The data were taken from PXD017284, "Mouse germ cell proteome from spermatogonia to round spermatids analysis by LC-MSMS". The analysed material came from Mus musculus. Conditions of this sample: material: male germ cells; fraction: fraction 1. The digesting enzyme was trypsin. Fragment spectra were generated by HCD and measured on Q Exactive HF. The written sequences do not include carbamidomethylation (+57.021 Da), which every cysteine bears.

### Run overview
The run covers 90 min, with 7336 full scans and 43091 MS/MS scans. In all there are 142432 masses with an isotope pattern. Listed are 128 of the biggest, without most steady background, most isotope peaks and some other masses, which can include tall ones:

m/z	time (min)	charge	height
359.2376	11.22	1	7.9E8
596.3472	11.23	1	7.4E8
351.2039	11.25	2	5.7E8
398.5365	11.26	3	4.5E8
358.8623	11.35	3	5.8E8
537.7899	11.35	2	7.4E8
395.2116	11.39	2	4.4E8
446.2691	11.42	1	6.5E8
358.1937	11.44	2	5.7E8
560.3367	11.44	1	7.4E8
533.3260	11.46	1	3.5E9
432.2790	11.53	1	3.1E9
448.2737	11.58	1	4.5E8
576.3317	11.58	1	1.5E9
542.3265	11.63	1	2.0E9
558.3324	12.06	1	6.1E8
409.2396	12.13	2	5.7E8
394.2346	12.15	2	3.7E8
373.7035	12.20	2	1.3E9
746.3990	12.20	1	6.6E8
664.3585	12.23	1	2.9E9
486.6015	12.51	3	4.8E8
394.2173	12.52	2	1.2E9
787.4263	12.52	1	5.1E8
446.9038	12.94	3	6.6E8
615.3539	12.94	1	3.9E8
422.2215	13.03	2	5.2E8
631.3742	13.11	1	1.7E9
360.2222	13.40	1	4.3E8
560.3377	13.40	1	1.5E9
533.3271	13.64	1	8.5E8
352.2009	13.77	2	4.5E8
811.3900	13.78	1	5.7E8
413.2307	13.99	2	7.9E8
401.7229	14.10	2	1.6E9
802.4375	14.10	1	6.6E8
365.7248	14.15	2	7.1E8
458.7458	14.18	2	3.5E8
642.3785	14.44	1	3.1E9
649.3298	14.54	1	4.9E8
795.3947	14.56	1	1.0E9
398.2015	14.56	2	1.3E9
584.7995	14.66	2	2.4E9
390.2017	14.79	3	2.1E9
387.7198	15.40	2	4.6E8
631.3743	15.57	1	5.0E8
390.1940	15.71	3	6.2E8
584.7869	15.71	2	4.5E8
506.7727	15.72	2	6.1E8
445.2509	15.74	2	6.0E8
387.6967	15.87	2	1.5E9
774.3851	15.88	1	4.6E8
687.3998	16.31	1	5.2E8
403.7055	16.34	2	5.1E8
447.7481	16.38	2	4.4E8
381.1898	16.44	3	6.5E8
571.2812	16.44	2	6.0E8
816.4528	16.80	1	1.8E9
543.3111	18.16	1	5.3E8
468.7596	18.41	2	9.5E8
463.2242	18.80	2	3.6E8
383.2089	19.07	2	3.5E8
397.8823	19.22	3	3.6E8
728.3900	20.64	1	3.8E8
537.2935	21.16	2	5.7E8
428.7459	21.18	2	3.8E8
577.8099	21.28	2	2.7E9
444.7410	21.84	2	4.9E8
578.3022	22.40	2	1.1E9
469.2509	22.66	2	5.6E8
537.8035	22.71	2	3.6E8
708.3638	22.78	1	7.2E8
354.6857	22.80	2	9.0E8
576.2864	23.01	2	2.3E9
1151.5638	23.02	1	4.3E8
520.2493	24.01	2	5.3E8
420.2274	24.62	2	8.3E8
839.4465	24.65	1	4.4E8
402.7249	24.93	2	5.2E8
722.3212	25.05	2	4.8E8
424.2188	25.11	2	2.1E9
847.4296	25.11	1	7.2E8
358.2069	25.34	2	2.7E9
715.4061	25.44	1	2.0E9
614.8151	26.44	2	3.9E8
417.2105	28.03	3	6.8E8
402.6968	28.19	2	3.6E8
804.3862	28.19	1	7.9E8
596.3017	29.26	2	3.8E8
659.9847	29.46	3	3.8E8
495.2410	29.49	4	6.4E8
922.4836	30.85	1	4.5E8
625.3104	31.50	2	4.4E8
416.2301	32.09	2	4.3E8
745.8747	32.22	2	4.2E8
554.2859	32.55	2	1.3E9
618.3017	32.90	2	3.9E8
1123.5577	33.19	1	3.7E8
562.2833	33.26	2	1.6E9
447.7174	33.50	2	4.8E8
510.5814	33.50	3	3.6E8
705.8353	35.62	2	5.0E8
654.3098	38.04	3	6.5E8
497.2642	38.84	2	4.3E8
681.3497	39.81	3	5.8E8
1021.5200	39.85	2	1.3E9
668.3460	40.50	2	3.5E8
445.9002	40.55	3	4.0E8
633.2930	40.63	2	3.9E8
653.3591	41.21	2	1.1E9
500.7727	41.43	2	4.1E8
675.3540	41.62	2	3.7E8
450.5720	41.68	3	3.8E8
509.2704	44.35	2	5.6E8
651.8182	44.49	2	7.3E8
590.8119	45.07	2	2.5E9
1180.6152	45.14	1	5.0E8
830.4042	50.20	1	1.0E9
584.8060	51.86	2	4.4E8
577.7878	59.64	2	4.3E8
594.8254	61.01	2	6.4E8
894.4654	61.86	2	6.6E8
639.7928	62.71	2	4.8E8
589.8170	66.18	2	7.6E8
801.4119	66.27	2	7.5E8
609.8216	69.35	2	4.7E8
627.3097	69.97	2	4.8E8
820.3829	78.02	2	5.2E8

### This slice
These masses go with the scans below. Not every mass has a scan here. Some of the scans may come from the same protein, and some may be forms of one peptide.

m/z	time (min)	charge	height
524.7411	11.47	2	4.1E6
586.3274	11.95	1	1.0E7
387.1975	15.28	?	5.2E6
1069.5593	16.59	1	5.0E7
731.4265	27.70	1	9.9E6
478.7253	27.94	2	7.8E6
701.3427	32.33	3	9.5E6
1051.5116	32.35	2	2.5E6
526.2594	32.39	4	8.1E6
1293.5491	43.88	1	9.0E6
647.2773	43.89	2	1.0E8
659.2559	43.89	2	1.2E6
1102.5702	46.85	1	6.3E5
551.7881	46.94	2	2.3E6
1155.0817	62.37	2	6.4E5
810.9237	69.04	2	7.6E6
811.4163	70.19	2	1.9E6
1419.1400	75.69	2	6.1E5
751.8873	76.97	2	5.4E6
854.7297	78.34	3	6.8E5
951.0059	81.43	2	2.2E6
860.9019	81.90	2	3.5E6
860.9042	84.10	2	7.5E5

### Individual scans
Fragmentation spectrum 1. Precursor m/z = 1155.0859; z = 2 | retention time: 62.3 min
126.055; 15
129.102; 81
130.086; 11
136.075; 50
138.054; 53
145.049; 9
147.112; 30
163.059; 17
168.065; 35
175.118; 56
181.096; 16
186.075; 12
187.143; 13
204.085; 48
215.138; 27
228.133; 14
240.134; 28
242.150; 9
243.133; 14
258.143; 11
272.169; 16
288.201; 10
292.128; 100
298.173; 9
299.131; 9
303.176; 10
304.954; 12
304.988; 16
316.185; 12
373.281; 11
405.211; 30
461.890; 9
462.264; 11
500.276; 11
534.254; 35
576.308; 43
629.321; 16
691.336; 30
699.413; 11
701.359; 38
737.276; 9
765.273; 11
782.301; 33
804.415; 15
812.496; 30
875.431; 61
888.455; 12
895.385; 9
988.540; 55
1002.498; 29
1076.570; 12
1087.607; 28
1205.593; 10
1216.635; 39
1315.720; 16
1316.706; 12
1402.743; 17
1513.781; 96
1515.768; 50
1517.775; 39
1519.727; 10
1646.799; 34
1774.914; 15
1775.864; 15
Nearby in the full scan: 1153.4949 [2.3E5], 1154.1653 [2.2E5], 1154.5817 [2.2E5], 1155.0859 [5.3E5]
Peak labels: 175.118 y_1 +R; 462.264 y_4 +TSV; 576.308 y_5 +N; 691.336 y_6 +D; 804.415 y_7 +I; 988.540 y_9 +LA; 1087.607 y_10 +V; 1216.635 y_11 +E; 1315.720 y_12 +V; 1402.743 y_13 +S; 1517.775 y_14 +D; 1646.799 y_15 +E; 1774.914 y_16 +K; 292.128 b_2 +YQ; 405.211 b_3 +L; 534.254 b_4 +E; 136.075 Y immonium
Candidate sequences:
  YQLEKEDSVEVLAIDNTSVR at M+1 [secure]
From: Methylmalonyl-CoA mutase, mitochondrial (Mmut, P16332)

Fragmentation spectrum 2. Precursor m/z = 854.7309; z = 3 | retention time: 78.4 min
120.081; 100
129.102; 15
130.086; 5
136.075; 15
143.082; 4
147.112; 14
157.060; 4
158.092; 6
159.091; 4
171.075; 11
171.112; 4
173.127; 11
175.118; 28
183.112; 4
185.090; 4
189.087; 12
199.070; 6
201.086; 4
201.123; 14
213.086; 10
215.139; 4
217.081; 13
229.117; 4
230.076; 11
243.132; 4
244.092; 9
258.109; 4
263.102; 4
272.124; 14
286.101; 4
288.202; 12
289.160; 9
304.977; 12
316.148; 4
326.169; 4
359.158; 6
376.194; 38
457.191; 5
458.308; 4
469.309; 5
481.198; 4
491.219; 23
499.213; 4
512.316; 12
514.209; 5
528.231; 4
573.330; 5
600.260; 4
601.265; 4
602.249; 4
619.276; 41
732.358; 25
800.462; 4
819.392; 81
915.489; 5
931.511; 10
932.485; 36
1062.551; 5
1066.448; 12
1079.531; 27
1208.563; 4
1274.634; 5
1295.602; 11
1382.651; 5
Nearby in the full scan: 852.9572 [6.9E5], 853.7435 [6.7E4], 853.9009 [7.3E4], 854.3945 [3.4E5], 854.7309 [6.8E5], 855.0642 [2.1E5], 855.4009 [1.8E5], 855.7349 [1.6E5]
Peak labels: 175.118 y_1 +R; 289.160 y_3 +GG; 376.194 y_4 +S; 491.219 y_5 +D; 619.276 y_6 +Q; 732.358 y_7 +L; 819.392 y_8 +S; 932.485 y_9 +L; 1079.531 y_10 +F; 1295.602 y_12 +SE; 1382.651 y_13 +S; 189.087 b_2 +ST; 1066.448 b_11; 158.092 y_1-NH3; 601.265 y_6-H2O; 602.249 y_6-NH3; 171.075 b_2-H2O; 272.124 b_3-H2O; 359.158 b_4-H2O; 173.127 int SL-CO; 183.112 int SL-H2O; 199.070 int TD-H2O; 201.123 int SL; 217.081 int TD; 229.117 int LD; 244.092 int QD; 316.148 int DSL; 120.081 F immonium
Candidate sequences:
  STTSSATDSLDLSSEFLSLQDSGGR at M+1 [secure]
From: ATPase family AAA domain-containing protein 2 (Atad2, G3X963)

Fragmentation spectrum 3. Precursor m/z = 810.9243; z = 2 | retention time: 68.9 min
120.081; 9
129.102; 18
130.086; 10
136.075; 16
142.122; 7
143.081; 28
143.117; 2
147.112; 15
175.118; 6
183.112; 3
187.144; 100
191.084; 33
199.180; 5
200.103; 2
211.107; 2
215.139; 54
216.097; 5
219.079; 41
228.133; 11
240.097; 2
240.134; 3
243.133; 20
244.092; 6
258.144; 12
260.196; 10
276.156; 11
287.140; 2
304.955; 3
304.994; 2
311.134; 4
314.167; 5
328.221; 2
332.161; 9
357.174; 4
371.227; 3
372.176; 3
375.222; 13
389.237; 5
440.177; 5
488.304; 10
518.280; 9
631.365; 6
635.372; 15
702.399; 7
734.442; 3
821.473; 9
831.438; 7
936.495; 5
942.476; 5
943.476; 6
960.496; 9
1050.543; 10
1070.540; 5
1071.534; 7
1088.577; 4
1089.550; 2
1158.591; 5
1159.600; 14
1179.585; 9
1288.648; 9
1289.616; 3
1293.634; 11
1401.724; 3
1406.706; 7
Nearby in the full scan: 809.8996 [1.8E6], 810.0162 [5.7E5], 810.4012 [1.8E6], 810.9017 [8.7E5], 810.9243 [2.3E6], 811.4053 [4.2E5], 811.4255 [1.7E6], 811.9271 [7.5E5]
Peak labels: 147.112 y_1 +K; 276.156 y_2 +E; 375.222 y_3 +V; 488.304 y_4 +L; 635.372 y_5 +F; 734.442 y_6 +V; 821.473 y_7 +S; 936.495 y_8 +D; 1050.543 y_9 +N; 1179.585 y_10 +E; 1293.634 y_11 +N; 1406.706 y_12 +L; 215.139 b_2 +TI; 328.221 b_3 +L; 129.102 y_1-H2O; 130.086 y_1-NH3; 258.144 y_2-H2O; 187.144 a_2; 216.097 int NE-CO; 228.133 int LN; 244.092 int NE; 357.174 int LNE; 120.081 F immonium
Candidate sequences:
  TILNENDSVFLVEK [secure]
From: Protein zwilch homolog (Zwilch, Q8R060)

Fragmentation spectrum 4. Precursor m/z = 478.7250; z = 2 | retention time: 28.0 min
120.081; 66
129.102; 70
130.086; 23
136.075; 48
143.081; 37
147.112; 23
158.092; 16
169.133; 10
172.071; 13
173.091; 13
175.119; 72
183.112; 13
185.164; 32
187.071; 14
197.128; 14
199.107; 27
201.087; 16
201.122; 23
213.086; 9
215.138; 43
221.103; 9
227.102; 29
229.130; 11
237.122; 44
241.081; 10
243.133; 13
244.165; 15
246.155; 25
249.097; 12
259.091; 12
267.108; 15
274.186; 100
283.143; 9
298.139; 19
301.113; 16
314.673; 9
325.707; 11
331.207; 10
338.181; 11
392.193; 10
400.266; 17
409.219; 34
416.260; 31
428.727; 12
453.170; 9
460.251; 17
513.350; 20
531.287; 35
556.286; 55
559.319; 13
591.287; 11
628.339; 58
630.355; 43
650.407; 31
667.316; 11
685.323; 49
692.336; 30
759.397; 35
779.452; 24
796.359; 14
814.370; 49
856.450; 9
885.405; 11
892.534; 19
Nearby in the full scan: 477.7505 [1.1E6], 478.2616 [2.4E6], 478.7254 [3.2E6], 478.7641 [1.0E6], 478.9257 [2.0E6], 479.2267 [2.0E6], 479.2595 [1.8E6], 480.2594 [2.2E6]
Peak labels: 175.119 y_1 +R; 246.155 y_2 +A; 409.219 y_3 +Y; 556.286 y_4 +F; 685.323 y_5 +E; 814.370 y_6 +E; 885.405 y_7 +A; 143.081 b_2 +AA; 158.092 y_1-NH3; 229.130 y_2-NH3; 392.193 y_3-NH3; 667.316 y_5-H2O; 796.359 y_6-H2O; 120.081 F immonium; 136.075 Y immonium
Candidate sequences:
  AAEEFYAR [secure]
From: Protein zwilch homolog (Zwilch, Q8R060)

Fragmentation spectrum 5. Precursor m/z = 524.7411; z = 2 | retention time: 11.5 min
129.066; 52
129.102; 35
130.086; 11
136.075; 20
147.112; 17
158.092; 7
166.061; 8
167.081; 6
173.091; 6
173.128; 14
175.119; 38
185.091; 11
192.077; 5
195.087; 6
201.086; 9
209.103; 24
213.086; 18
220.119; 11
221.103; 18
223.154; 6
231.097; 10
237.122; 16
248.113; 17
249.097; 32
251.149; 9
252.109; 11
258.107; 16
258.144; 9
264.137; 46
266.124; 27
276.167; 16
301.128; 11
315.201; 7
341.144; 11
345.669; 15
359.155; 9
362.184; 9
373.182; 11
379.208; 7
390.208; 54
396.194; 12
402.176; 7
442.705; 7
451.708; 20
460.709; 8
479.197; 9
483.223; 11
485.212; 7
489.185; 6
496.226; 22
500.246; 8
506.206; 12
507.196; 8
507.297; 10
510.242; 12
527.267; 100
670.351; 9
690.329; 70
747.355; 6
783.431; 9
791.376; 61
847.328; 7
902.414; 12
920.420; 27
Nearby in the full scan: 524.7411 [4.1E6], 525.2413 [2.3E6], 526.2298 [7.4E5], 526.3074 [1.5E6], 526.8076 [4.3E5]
Peak labels: 175.119 y_1 +R; 276.167 y_2 +T; 390.208 y_3 +N; 527.267 y_4 +H; 264.137 y_4++; 690.329 y_5 +Y; 345.669 y_5++; 791.376 y_6 +T; 396.194 y_6++; 920.420 y_7 +E; 460.709 y_7++; 129.066 b_2 +GA; 258.107 b_3 +E; 359.155 b_4 +T; 158.092 y_1-NH3; 373.182 y_3-NH3; 510.242 y_4-NH3; 902.414 y_7-H2O; 451.708 y_7-H2O++; 341.144 b_4-H2O; 173.091 int AE-CO; 201.086 int AE; 213.086 int ET-H2O; 231.097 int ET; 252.109 int HN; 301.128 int YH; 402.176 int TYH; 136.075 Y immonium
Candidate sequences:
  GAETYHNTR [secure]
From: ATPase family AAA domain-containing protein 2 (Atad2, G3X963)

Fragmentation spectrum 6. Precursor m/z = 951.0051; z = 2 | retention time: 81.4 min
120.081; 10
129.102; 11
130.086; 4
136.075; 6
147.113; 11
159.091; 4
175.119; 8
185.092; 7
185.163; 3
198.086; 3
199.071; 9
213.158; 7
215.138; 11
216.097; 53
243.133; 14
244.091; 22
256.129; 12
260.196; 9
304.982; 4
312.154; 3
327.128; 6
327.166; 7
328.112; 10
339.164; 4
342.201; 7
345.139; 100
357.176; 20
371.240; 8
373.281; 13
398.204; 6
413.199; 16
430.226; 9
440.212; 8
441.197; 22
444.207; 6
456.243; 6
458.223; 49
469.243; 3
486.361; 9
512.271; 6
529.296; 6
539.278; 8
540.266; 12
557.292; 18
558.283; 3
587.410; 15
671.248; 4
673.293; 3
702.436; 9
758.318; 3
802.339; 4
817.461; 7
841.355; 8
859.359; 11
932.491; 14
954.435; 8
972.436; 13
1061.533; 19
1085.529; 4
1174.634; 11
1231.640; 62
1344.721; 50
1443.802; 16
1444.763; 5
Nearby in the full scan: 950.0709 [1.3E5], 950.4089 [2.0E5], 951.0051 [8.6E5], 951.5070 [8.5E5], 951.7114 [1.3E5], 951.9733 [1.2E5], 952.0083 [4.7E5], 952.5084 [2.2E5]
Peak labels: 147.113 y_1 +K; 260.196 y_2 +L; 373.281 y_3 +L; 486.361 y_4 +L; 587.410 y_5 +T; 702.436 y_6 +D; 817.461 y_7 +D; 932.491 y_8 +D; 1061.533 y_9 +E; 1231.640 y_11 +GL; 1344.721 y_12 +L; 1443.802 y_13 +V; 216.097 b_2 +TN; 345.139 b_3 +E; 458.223 b_4 +L; 557.292 b_5 +V; 129.102 y_1-H2O; 130.086 y_1-NH3; 198.086 b_2-H2O; 199.071 b_2-NH3; 327.128 b_3-H2O; 328.112 b_3-NH3; 440.212 b_4-H2O; 441.197 b_4-NH3; 539.278 b_5-H2O; 540.266 b_5-NH3; 430.226 a_4; 529.296 a_5; 185.163 int LV-CO; 213.158 int LV; 215.138 int TL; 243.133 int EL; 244.091 int NE; 339.164 int NEL-H2O; 342.201 int ELV; 357.176 int NEL; 456.243 int NELV
Candidate sequences:
  TNELVLGLEDDDTLLLK [secure]
From: UPF0538 protein C2orf76 homolog (Q9CRW3)

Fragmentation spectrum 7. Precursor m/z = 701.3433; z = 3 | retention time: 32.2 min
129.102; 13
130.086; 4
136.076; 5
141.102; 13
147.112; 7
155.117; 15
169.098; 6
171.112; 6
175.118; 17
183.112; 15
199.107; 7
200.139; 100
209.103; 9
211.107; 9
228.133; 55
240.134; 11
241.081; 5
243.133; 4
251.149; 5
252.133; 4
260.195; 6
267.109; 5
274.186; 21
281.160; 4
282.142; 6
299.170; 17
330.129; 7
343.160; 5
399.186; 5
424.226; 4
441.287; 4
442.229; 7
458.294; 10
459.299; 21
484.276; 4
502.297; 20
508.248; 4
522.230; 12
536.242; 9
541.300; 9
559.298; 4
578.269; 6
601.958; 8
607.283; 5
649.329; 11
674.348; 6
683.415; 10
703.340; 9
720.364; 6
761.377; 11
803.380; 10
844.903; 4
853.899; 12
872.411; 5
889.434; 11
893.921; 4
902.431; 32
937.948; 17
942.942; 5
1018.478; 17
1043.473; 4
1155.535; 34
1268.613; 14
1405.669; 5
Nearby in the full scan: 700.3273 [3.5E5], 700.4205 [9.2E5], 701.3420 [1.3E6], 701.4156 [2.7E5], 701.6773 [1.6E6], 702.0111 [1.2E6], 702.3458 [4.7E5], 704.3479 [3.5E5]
Peak labels: 175.118 y_1 +R; 274.186 y_2 +V; 502.297 y_4 +VE; 674.348 y_6 +GD; 761.377 y_7 +S; 889.434 y_8 +Q; 1018.478 y_9 +E; 1155.535 y_10 +H; 578.269 y_10++; 1268.613 y_11 +L; 1405.669 y_12 +H; 703.340 y_12++; 803.380 y_14++ +AE; 853.899 y_15++ +T; 902.431 y_16++ +P; 601.958 y_16+++; 937.948 y_17++ +A; 228.133 b_2 +NI; 299.170 b_3 +A; 872.411 y_8-NH3; 844.903 y_15-H2O++; 893.921 y_16-NH3++; 211.107 b_2-NH3; 281.160 b_3-H2O; 282.142 b_3-NH3; 200.139 a_2; 141.102 int AP-CO; 169.098 int AP; 171.112 int PT-CO; 199.107 int PT; 251.149 int HL; 267.109 int EH; 399.186 int PTAE; 508.248 int LHEQ; 536.242 int PTAEH; 649.329 int PTAEHL
Candidate sequences:
  NIAPTAEHLHEQSGDVEVR [secure]
From: ATPase family AAA domain-containing protein 2 (Atad2, G3X963)

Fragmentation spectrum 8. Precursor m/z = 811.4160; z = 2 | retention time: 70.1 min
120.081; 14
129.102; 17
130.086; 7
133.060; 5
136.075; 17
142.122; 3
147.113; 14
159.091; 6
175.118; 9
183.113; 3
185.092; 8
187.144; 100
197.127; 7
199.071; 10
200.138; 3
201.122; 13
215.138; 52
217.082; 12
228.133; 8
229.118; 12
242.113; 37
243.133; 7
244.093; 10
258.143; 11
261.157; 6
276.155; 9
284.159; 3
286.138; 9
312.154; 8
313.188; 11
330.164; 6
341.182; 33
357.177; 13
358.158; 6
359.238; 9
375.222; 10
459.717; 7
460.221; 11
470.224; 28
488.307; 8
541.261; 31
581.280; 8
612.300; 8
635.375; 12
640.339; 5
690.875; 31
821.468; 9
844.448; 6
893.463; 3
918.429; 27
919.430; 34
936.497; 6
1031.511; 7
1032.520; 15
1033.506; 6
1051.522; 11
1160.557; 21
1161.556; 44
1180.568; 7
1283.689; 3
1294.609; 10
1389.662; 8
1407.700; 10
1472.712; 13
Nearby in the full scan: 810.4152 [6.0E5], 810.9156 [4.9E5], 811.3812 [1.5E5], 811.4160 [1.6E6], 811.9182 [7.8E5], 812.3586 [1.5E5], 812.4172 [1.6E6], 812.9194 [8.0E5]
Relative to scan 3, this peptide measures about 0.98 Da heavier. The peaks in common include that scan's b_2, y_1, y_2, y_3, y_4, y_5, y_7 and y_8. Moved by the same mass: that scan's y_9 to 1051.522, y_10 to 1180.568, y_11 to 1294.609, y_12 to 1407.700.
Peak labels: 147.113 y_1 +K; 276.155 y_2 +E; 375.222 y_3 +V; 488.307 y_4 +L; 635.375 y_5 +F; 821.468 y_7 +SV; 936.497 y_8 +D; 1051.522 y_9 +N[+0.9840]; 1180.568 y_10 +E; 1294.609 y_11 +N; 1407.700 y_12 +L; 215.138 b_2 +TI; 129.102 y_1-H2O; 130.086 y_1-NH3; 258.143 y_2-H2O; 1033.506 y_9-H2O; 1389.662 y_12-H2O; 197.127 b_2-H2O; 187.144 a_2; 357.177 int LNE; 120.081 F immonium
Candidate sequences:
  TILNEN[+0.9840]DSVFLVEK [secure]
From: Protein zwilch homolog (Zwilch, Q8R060)

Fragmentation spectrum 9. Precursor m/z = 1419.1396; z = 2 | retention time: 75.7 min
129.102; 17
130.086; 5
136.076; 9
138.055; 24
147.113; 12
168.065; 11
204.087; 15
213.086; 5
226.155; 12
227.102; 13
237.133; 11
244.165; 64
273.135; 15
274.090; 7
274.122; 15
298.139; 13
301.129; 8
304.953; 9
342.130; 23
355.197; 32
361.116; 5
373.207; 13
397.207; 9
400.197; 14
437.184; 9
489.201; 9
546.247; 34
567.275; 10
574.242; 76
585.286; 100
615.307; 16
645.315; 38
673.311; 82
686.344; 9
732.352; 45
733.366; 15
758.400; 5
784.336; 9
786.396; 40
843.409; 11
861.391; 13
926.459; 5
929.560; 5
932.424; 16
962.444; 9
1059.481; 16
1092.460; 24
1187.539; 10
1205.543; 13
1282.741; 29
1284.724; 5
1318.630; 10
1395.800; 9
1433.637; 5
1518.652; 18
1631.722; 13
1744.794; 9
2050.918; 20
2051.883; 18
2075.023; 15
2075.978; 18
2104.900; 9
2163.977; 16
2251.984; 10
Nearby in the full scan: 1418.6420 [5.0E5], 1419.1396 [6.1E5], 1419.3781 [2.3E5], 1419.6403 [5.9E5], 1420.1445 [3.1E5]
Peak labels: 147.113 y_1 +K; 244.165 y_2 +P; 373.207 y_3 +E; 585.286 y_5 +PD; 732.352 y_6 +F; 861.391 y_7 +E; 932.424 y_8 +A; 1092.460 y_9 +C; 1205.543 y_10 +L; 1318.630 y_11 +I; 1433.637 y_12 +D; 2050.918 y_18; 2163.977 y_19 +L; 274.122 b_2 +LC; 437.184 b_3 +Y; 574.242 b_4 +H; 673.311 b_5 +V; 786.396 b_6 +L; 843.409 b_7 +G; 1059.481 b_9 +TD; 1187.539 b_10 +Q; 1518.652 b_13 +SED; 1631.722 b_14 +I; 1744.794 b_15 +L; 2104.900 b_18 +CAE; 2251.984 b_19 +F; 129.102 y_1-H2O; 130.086 y_1-NH3; 226.155 y_2-H2O; 355.197 y_3-H2O; 567.275 y_5-H2O; 926.459 b_8-H2O; 546.247 a_4; 645.315 a_5; 758.400 a_6; 213.086 int PD; 227.102 int EP; 237.133 int HV; 273.135 int YH-CO; 301.129 int YH; 342.130 int PDE; 361.116 int CAE; 400.197 int YHV; 136.076 Y immonium
Candidate sequences:
  LCYHVLGTDQSEDILCAEFPDEPK at M+1 [secure]
From: Prolyl endopeptidase (Prep, Q9QUR6)

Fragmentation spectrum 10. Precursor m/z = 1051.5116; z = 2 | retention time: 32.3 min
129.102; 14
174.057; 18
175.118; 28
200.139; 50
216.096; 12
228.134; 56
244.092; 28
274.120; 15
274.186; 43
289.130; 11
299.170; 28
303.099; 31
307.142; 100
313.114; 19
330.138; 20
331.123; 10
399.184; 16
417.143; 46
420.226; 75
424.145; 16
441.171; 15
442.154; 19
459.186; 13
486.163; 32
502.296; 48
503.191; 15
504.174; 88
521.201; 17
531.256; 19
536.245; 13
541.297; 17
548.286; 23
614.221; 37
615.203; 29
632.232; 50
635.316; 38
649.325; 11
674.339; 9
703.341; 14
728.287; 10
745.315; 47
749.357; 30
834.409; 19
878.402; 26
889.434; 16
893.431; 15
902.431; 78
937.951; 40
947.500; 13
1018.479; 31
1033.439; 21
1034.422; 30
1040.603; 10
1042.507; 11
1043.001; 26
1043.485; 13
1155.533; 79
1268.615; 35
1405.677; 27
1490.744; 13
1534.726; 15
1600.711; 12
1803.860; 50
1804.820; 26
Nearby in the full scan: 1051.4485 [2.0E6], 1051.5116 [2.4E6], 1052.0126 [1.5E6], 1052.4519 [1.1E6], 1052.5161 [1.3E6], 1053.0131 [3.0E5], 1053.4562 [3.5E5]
Same neutral mass as scan 7, in a different charge state and at about the same time. The peaks in common include that scan's y_8, y_9, y_10, y_11, y_12, y_12++, y_16++ and y_17++.
Peak labels: 175.118 y_1 +R; 274.186 y_2 +V; 502.296 y_4 +VE; 674.339 y_6 +GD; 889.434 y_8 +QS; 1018.479 y_9 +E; 1155.533 y_10 +H; 1268.615 y_11 +L; 1405.677 y_12 +H; 703.341 y_12++; 1534.726 y_13 +E; 1803.860 y_16 +PTA; 902.431 y_16++; 937.951 y_17++ +A; 228.134 b_2 +NI; 299.170 b_3 +A; 834.409 b_8; 893.431 y_16-H2O++; 200.139 a_2; 1042.507 precursor-H2O++; 1043.001 precursor-NH3++; 216.096 int QS; 399.184 int PTAE; 536.245 int PTAEH; 649.325 int PTAEHL
Candidate sequences:
  NIAPTAEHLHEQSGDVEVR [secure]
From: ATPase family AAA domain-containing protein 2 (Atad2, G3X963)

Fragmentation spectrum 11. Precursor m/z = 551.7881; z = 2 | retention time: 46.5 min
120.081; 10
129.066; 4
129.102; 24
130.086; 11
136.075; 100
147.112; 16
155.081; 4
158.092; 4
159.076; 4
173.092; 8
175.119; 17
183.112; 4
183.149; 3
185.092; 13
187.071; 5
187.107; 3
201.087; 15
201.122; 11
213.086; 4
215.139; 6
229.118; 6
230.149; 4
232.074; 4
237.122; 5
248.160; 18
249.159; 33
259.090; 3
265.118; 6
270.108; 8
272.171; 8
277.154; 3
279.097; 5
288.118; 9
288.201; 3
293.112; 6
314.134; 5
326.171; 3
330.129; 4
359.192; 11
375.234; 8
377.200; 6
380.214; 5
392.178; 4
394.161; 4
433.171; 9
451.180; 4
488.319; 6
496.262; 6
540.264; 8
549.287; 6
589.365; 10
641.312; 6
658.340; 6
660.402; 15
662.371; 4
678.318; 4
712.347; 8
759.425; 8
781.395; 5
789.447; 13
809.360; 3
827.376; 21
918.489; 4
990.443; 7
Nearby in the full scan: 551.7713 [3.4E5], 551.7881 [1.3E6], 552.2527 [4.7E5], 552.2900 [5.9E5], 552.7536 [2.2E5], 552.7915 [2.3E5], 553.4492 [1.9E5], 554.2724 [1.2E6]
Peak labels: 175.119 y_1 +R; 375.234 y_3 +TV; 488.319 y_4 +L; 589.365 y_5 +T; 660.402 y_6 +A; 789.447 y_7 +E; 918.489 y_8 +E; 185.092 b_2 +[+42.0106]-AA; 314.134 b_3 +E; 158.092 y_1-NH3
Candidate sequences:
  [+42.0106]-AAEEATLTVR [secure]
From: UPF0538 protein C2orf76 homolog (Q9CRW3)

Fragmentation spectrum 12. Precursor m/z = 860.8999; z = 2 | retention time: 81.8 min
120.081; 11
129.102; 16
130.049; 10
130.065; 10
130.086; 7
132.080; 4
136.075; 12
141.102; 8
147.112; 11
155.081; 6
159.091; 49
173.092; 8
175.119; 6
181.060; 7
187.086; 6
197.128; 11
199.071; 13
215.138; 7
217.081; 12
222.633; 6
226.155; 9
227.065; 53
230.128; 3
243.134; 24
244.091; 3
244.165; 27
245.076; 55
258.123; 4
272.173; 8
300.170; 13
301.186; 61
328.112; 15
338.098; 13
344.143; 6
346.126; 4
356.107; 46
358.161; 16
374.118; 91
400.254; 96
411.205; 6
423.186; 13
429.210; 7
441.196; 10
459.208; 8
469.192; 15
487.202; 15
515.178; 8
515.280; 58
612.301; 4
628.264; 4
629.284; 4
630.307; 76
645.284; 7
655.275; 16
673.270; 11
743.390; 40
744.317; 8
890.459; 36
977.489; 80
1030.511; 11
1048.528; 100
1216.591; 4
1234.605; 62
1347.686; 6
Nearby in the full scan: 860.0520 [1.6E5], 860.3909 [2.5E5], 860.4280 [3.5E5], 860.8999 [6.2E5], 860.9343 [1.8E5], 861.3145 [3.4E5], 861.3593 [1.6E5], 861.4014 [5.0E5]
Peak labels: 147.112 y_1 +K; 244.165 y_2 +P; 301.186 y_3 +G; 400.254 y_4 +V; 515.280 y_5 +D; 630.307 y_6 +N[+0.9840]; 743.390 y_7 +L; 890.459 y_8 +F; 977.489 y_9 +S; 1048.528 y_10 +A; 1234.605 y_11 +W; 1347.686 y_12 +L; 245.076 b_2 +ED; 374.118 b_3 +E; 487.202 b_4 +L; 744.317 b_6 +WA; 129.102 y_1-H2O; 130.086 y_1-NH3; 226.155 y_2-H2O; 612.301 y_6-H2O; 1030.511 y_10-H2O; 1216.591 y_11-H2O; 227.065 b_2-H2O; 356.107 b_3-H2O; 469.192 b_4-H2O; 655.275 b_5-H2O; 217.081 a_2; 346.126 a_3; 459.208 a_4; 155.081 int GP; 215.138 int EL-CO; 230.128 int WA-CO; 243.134 int EL; 258.123 int WA; 272.173 int LW-CO; 300.170 int LW; 344.143 int LN[+0.9840]D; 358.161 int DEL; 429.210 int ELW; 120.081 F immonium; 159.091 W immonium
Candidate sequences:
  EDELWASFLN[+0.9840]DVGPK [secure]
From: Craniofacial development protein 1 (Cfdp1, O88271)

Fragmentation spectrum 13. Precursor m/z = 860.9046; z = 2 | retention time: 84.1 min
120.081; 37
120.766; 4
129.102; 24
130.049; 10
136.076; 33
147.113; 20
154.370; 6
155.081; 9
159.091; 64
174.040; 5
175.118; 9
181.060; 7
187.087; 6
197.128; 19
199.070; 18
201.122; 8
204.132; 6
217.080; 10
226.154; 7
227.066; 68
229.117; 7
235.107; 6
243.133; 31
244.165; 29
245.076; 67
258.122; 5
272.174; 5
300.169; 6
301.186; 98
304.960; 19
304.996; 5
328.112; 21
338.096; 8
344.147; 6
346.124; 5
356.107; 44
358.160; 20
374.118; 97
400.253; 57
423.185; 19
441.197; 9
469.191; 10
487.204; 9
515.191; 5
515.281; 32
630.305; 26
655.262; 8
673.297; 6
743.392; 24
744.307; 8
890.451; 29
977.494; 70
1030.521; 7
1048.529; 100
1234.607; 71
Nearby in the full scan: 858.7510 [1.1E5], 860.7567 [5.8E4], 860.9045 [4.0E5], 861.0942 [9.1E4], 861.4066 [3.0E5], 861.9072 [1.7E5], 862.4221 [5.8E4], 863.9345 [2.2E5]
Same precursor as scan 12, but 2 min later. Shared peaks include scan 12's y_4, y_5, y_6, y_7, y_8, y_9, y_10 and y_11.
Peak labels: 147.113 y_1 +K; 244.165 y_2 +P; 301.186 y_3 +G; 400.253 y_4 +V; 515.281 y_5 +D; 630.305 y_6 +N[+0.9840]; 743.392 y_7 +L; 890.451 y_8 +F; 977.494 y_9 +S; 1048.529 y_10 +A; 1234.607 y_11 +W; 245.076 b_2 +ED; 374.118 b_3 +E; 487.204 b_4 +L; 129.102 y_1-H2O; 226.154 y_2-H2O; 1030.521 y_10-H2O; 227.066 b_2-H2O; 356.107 b_3-H2O; 469.191 b_4-H2O; 217.080 a_2; 346.124 a_3; 155.081 int GP; 201.122 int LN[+0.9840]-CO; 229.117 int LN[+0.9840]; 235.107 int SF; 243.133 int EL; 258.122 int WA; 272.174 int LW-CO; 300.169 int LW; 344.147 int LN[+0.9840]D; 358.160 int DEL; 120.081 F immonium; 159.091 W immonium
Candidate sequences:
  EDELWASFLN[+0.9840]DVGPK [secure]
From: Craniofacial development protein 1 (Cfdp1, O88271)

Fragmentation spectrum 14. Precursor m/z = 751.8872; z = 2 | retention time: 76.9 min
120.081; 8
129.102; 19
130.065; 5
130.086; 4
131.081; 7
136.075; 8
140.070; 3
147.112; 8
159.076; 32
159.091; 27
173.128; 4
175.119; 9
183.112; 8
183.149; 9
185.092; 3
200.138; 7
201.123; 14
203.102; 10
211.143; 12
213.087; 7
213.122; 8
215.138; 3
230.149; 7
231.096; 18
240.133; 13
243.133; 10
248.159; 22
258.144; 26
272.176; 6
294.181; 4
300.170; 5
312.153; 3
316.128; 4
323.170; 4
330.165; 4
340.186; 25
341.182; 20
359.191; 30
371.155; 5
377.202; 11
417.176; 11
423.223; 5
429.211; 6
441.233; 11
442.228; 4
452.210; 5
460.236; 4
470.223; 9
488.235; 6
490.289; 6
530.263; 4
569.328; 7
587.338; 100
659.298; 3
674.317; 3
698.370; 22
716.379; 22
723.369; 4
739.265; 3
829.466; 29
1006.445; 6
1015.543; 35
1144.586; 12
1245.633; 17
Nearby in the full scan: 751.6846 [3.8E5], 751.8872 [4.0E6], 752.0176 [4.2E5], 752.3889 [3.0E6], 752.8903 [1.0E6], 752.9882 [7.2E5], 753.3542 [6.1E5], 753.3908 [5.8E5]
Peak labels: 147.112 y_1 +K; 248.159 y_2 +T; 377.202 y_3 +E; 490.289 y_4 +L; 587.338 y_5 +P; 716.379 y_6 +E; 829.466 y_7 +L; 1015.543 y_8 +W; 1144.586 y_9 +E; 1245.633 y_10 +T; 159.076 b_2 +TG; 258.144 b_3 +V; 359.191 b_4 +T; 488.235 b_5 +E; 674.317 b_6 +W; 129.102 y_1-H2O; 130.086 y_1-NH3; 569.328 y_5-H2O; 698.370 y_6-H2O; 240.133 b_3-H2O; 341.182 b_4-H2O; 470.223 b_5-H2O; 131.081 a_2; 230.149 a_3; 460.236 a_5; 173.128 int VT-CO; 183.112 int VT-H2O; 183.149 int PL-CO; 201.123 int VT; 203.102 int TE-CO; 211.143 int PL; 213.087 int TE-H2O; 215.138 int LE-CO; 231.096 int TE; 243.133 int LE; 272.176 int WL-CO; 300.170 int WL; 312.153 int VTE-H2O; 316.128 int EW; 330.165 int VTE; 340.186 int LEP; 417.176 int TEW; 429.211 int EWL; 441.233 int PLET; 530.263 int TEWL; 159.091 W immonium
Candidate sequences:
  TGVTEWLEPLETK [secure]
From: Protein zwilch homolog (Zwilch, Q8R060)

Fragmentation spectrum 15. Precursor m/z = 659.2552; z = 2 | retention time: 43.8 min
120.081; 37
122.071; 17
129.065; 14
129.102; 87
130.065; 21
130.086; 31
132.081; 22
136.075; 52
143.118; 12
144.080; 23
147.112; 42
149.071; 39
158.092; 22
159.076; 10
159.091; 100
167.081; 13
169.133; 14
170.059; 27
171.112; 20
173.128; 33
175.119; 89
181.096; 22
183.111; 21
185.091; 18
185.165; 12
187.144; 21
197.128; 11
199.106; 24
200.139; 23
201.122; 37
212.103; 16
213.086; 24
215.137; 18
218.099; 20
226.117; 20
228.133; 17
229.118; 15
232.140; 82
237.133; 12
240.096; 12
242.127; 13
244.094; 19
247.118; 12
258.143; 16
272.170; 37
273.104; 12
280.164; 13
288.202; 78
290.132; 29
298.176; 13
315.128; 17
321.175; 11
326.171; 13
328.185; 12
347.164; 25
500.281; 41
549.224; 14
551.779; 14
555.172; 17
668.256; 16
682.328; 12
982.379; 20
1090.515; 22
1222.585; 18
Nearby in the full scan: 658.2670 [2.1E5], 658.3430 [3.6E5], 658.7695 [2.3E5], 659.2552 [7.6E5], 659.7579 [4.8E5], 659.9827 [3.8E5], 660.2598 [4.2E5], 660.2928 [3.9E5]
Peak labels: 175.119 y_1 +R; 232.140 y_2 +G; 347.164 y_3 +D; 549.224 y_5 +SD; 158.092 y_1-NH3; 982.379 y_10-H2O; 290.132 a_2; 159.091 W immonium
Candidate sequences:
  WMGGAELSDDGR + an aluminium ion in place of three protons (+23.958 Da) (site open) [outside chance]
From: Prolyl endopeptidase (Prep, Q9QUR6), if the peptide is right

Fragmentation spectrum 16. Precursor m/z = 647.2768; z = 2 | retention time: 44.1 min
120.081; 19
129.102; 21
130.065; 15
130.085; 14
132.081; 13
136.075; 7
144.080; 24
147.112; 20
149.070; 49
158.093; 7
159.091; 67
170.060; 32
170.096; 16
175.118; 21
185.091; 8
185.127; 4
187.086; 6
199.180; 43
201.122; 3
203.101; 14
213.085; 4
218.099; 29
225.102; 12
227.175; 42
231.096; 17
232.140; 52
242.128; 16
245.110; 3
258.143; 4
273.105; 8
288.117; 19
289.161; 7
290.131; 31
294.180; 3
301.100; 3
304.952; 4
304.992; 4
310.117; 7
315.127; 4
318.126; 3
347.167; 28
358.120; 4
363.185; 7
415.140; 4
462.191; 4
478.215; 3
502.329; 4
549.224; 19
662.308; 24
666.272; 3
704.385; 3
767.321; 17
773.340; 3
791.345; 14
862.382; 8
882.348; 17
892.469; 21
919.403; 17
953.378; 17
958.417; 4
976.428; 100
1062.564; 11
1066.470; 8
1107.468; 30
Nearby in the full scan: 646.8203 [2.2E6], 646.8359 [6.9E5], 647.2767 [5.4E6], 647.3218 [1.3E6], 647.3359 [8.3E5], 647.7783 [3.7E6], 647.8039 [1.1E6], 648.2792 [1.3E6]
Peak labels: 175.118 y_1 +R; 232.140 y_2 +G; 347.167 y_3 +D; 462.191 y_4 +D; 549.224 y_5 +S; 662.308 y_6 +L; 791.345 y_7 +E; 862.382 y_8 +A; 919.403 y_9 +G; 976.428 y_10 +G; 1107.468 y_11 +M; 318.126 b_2 +WM; 158.093 y_1-NH3; 773.340 y_7-H2O; 958.417 y_10-H2O; 290.131 a_2; 201.122 int LS; 315.127 int GGAE; 159.091 W immonium
Candidate sequences:
  WMGGAELSDDGR [secure]
From: Prolyl endopeptidase (Prep, Q9QUR6)

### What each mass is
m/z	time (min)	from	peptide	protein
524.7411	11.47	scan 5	GAETYHNTR	Atad2
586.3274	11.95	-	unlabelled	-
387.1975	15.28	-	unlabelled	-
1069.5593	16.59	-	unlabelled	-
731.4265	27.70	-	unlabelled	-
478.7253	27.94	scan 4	AAEEFYAR	Zwilch
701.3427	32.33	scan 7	NIAPTAEHLHEQSGDVEVR	Atad2
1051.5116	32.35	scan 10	NIAPTAEHLHEQSGDVEVR	Atad2
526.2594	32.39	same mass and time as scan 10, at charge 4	NIAPTAEHLHEQSGDVEVR	Atad2
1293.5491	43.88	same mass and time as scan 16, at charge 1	WMGGAELSDDGR	Prep
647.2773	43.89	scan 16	WMGGAELSDDGR	Prep
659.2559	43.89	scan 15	WMGGAELSDDGR, carrying an aluminium ion in place of three protons (+23.958 Da) at an undetermined site (only a guess)	Prep, if the peptide is right
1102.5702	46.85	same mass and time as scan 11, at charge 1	[+42.0106]-AAEEATLTVR	UPF0538 protein C2orf76 homolog (Q9CRW3)
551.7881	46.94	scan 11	[+42.0106]-AAEEATLTVR	UPF0538 protein C2orf76 homolog (Q9CRW3)
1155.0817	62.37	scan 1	YQLEKEDSVEVLAIDNTSVR at M+1	Mmut
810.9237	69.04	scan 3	TILNENDSVFLVEK	Zwilch
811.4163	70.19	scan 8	TILNEN[+0.9840]DSVFLVEK	Zwilch
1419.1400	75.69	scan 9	LCYHVLGTDQSEDILCAEFPDEPK at M+1	Prep
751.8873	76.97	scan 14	TGVTEWLEPLETK	Zwilch
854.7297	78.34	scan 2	STTSSATDSLDLSSEFLSLQDSGGR at M+1	Atad2
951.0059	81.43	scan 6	TNELVLGLEDDDTLLLK	UPF0538 protein C2orf76 homolog (Q9CRW3)
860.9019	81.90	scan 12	EDELWASFLN[+0.9840]DVGPK	Cfdp1
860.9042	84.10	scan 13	EDELWASFLN[+0.9840]DVGPK	Cfdp1

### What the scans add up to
- Scans 2, 5, 7 and 10: 3 peptides of ATPase family AAA domain-containing protein 2 (Atad2, G3X963). These scans cover residues 14-38, 63-71 and 135-153 of its 1364 residues.
- Scans 3, 4, 8 and 14: 3 peptides of Protein zwilch homolog (Zwilch, Q8R060). These scans cover residues 8-15, 53-66 and 281-293 of its 589 residues.
- Scans 6 and 11: 2 peptides of UPF0538 protein C2orf76 homolog (Q9CRW3). These scans cover residues 2-11 and 75-91 of its 126 residues.
- Scans 9 and 16: 2 peptides of Prolyl endopeptidase (Prep, Q9QUR6). These scans cover residues 210-245 of its 710 residues. Scan 15 may belong here too.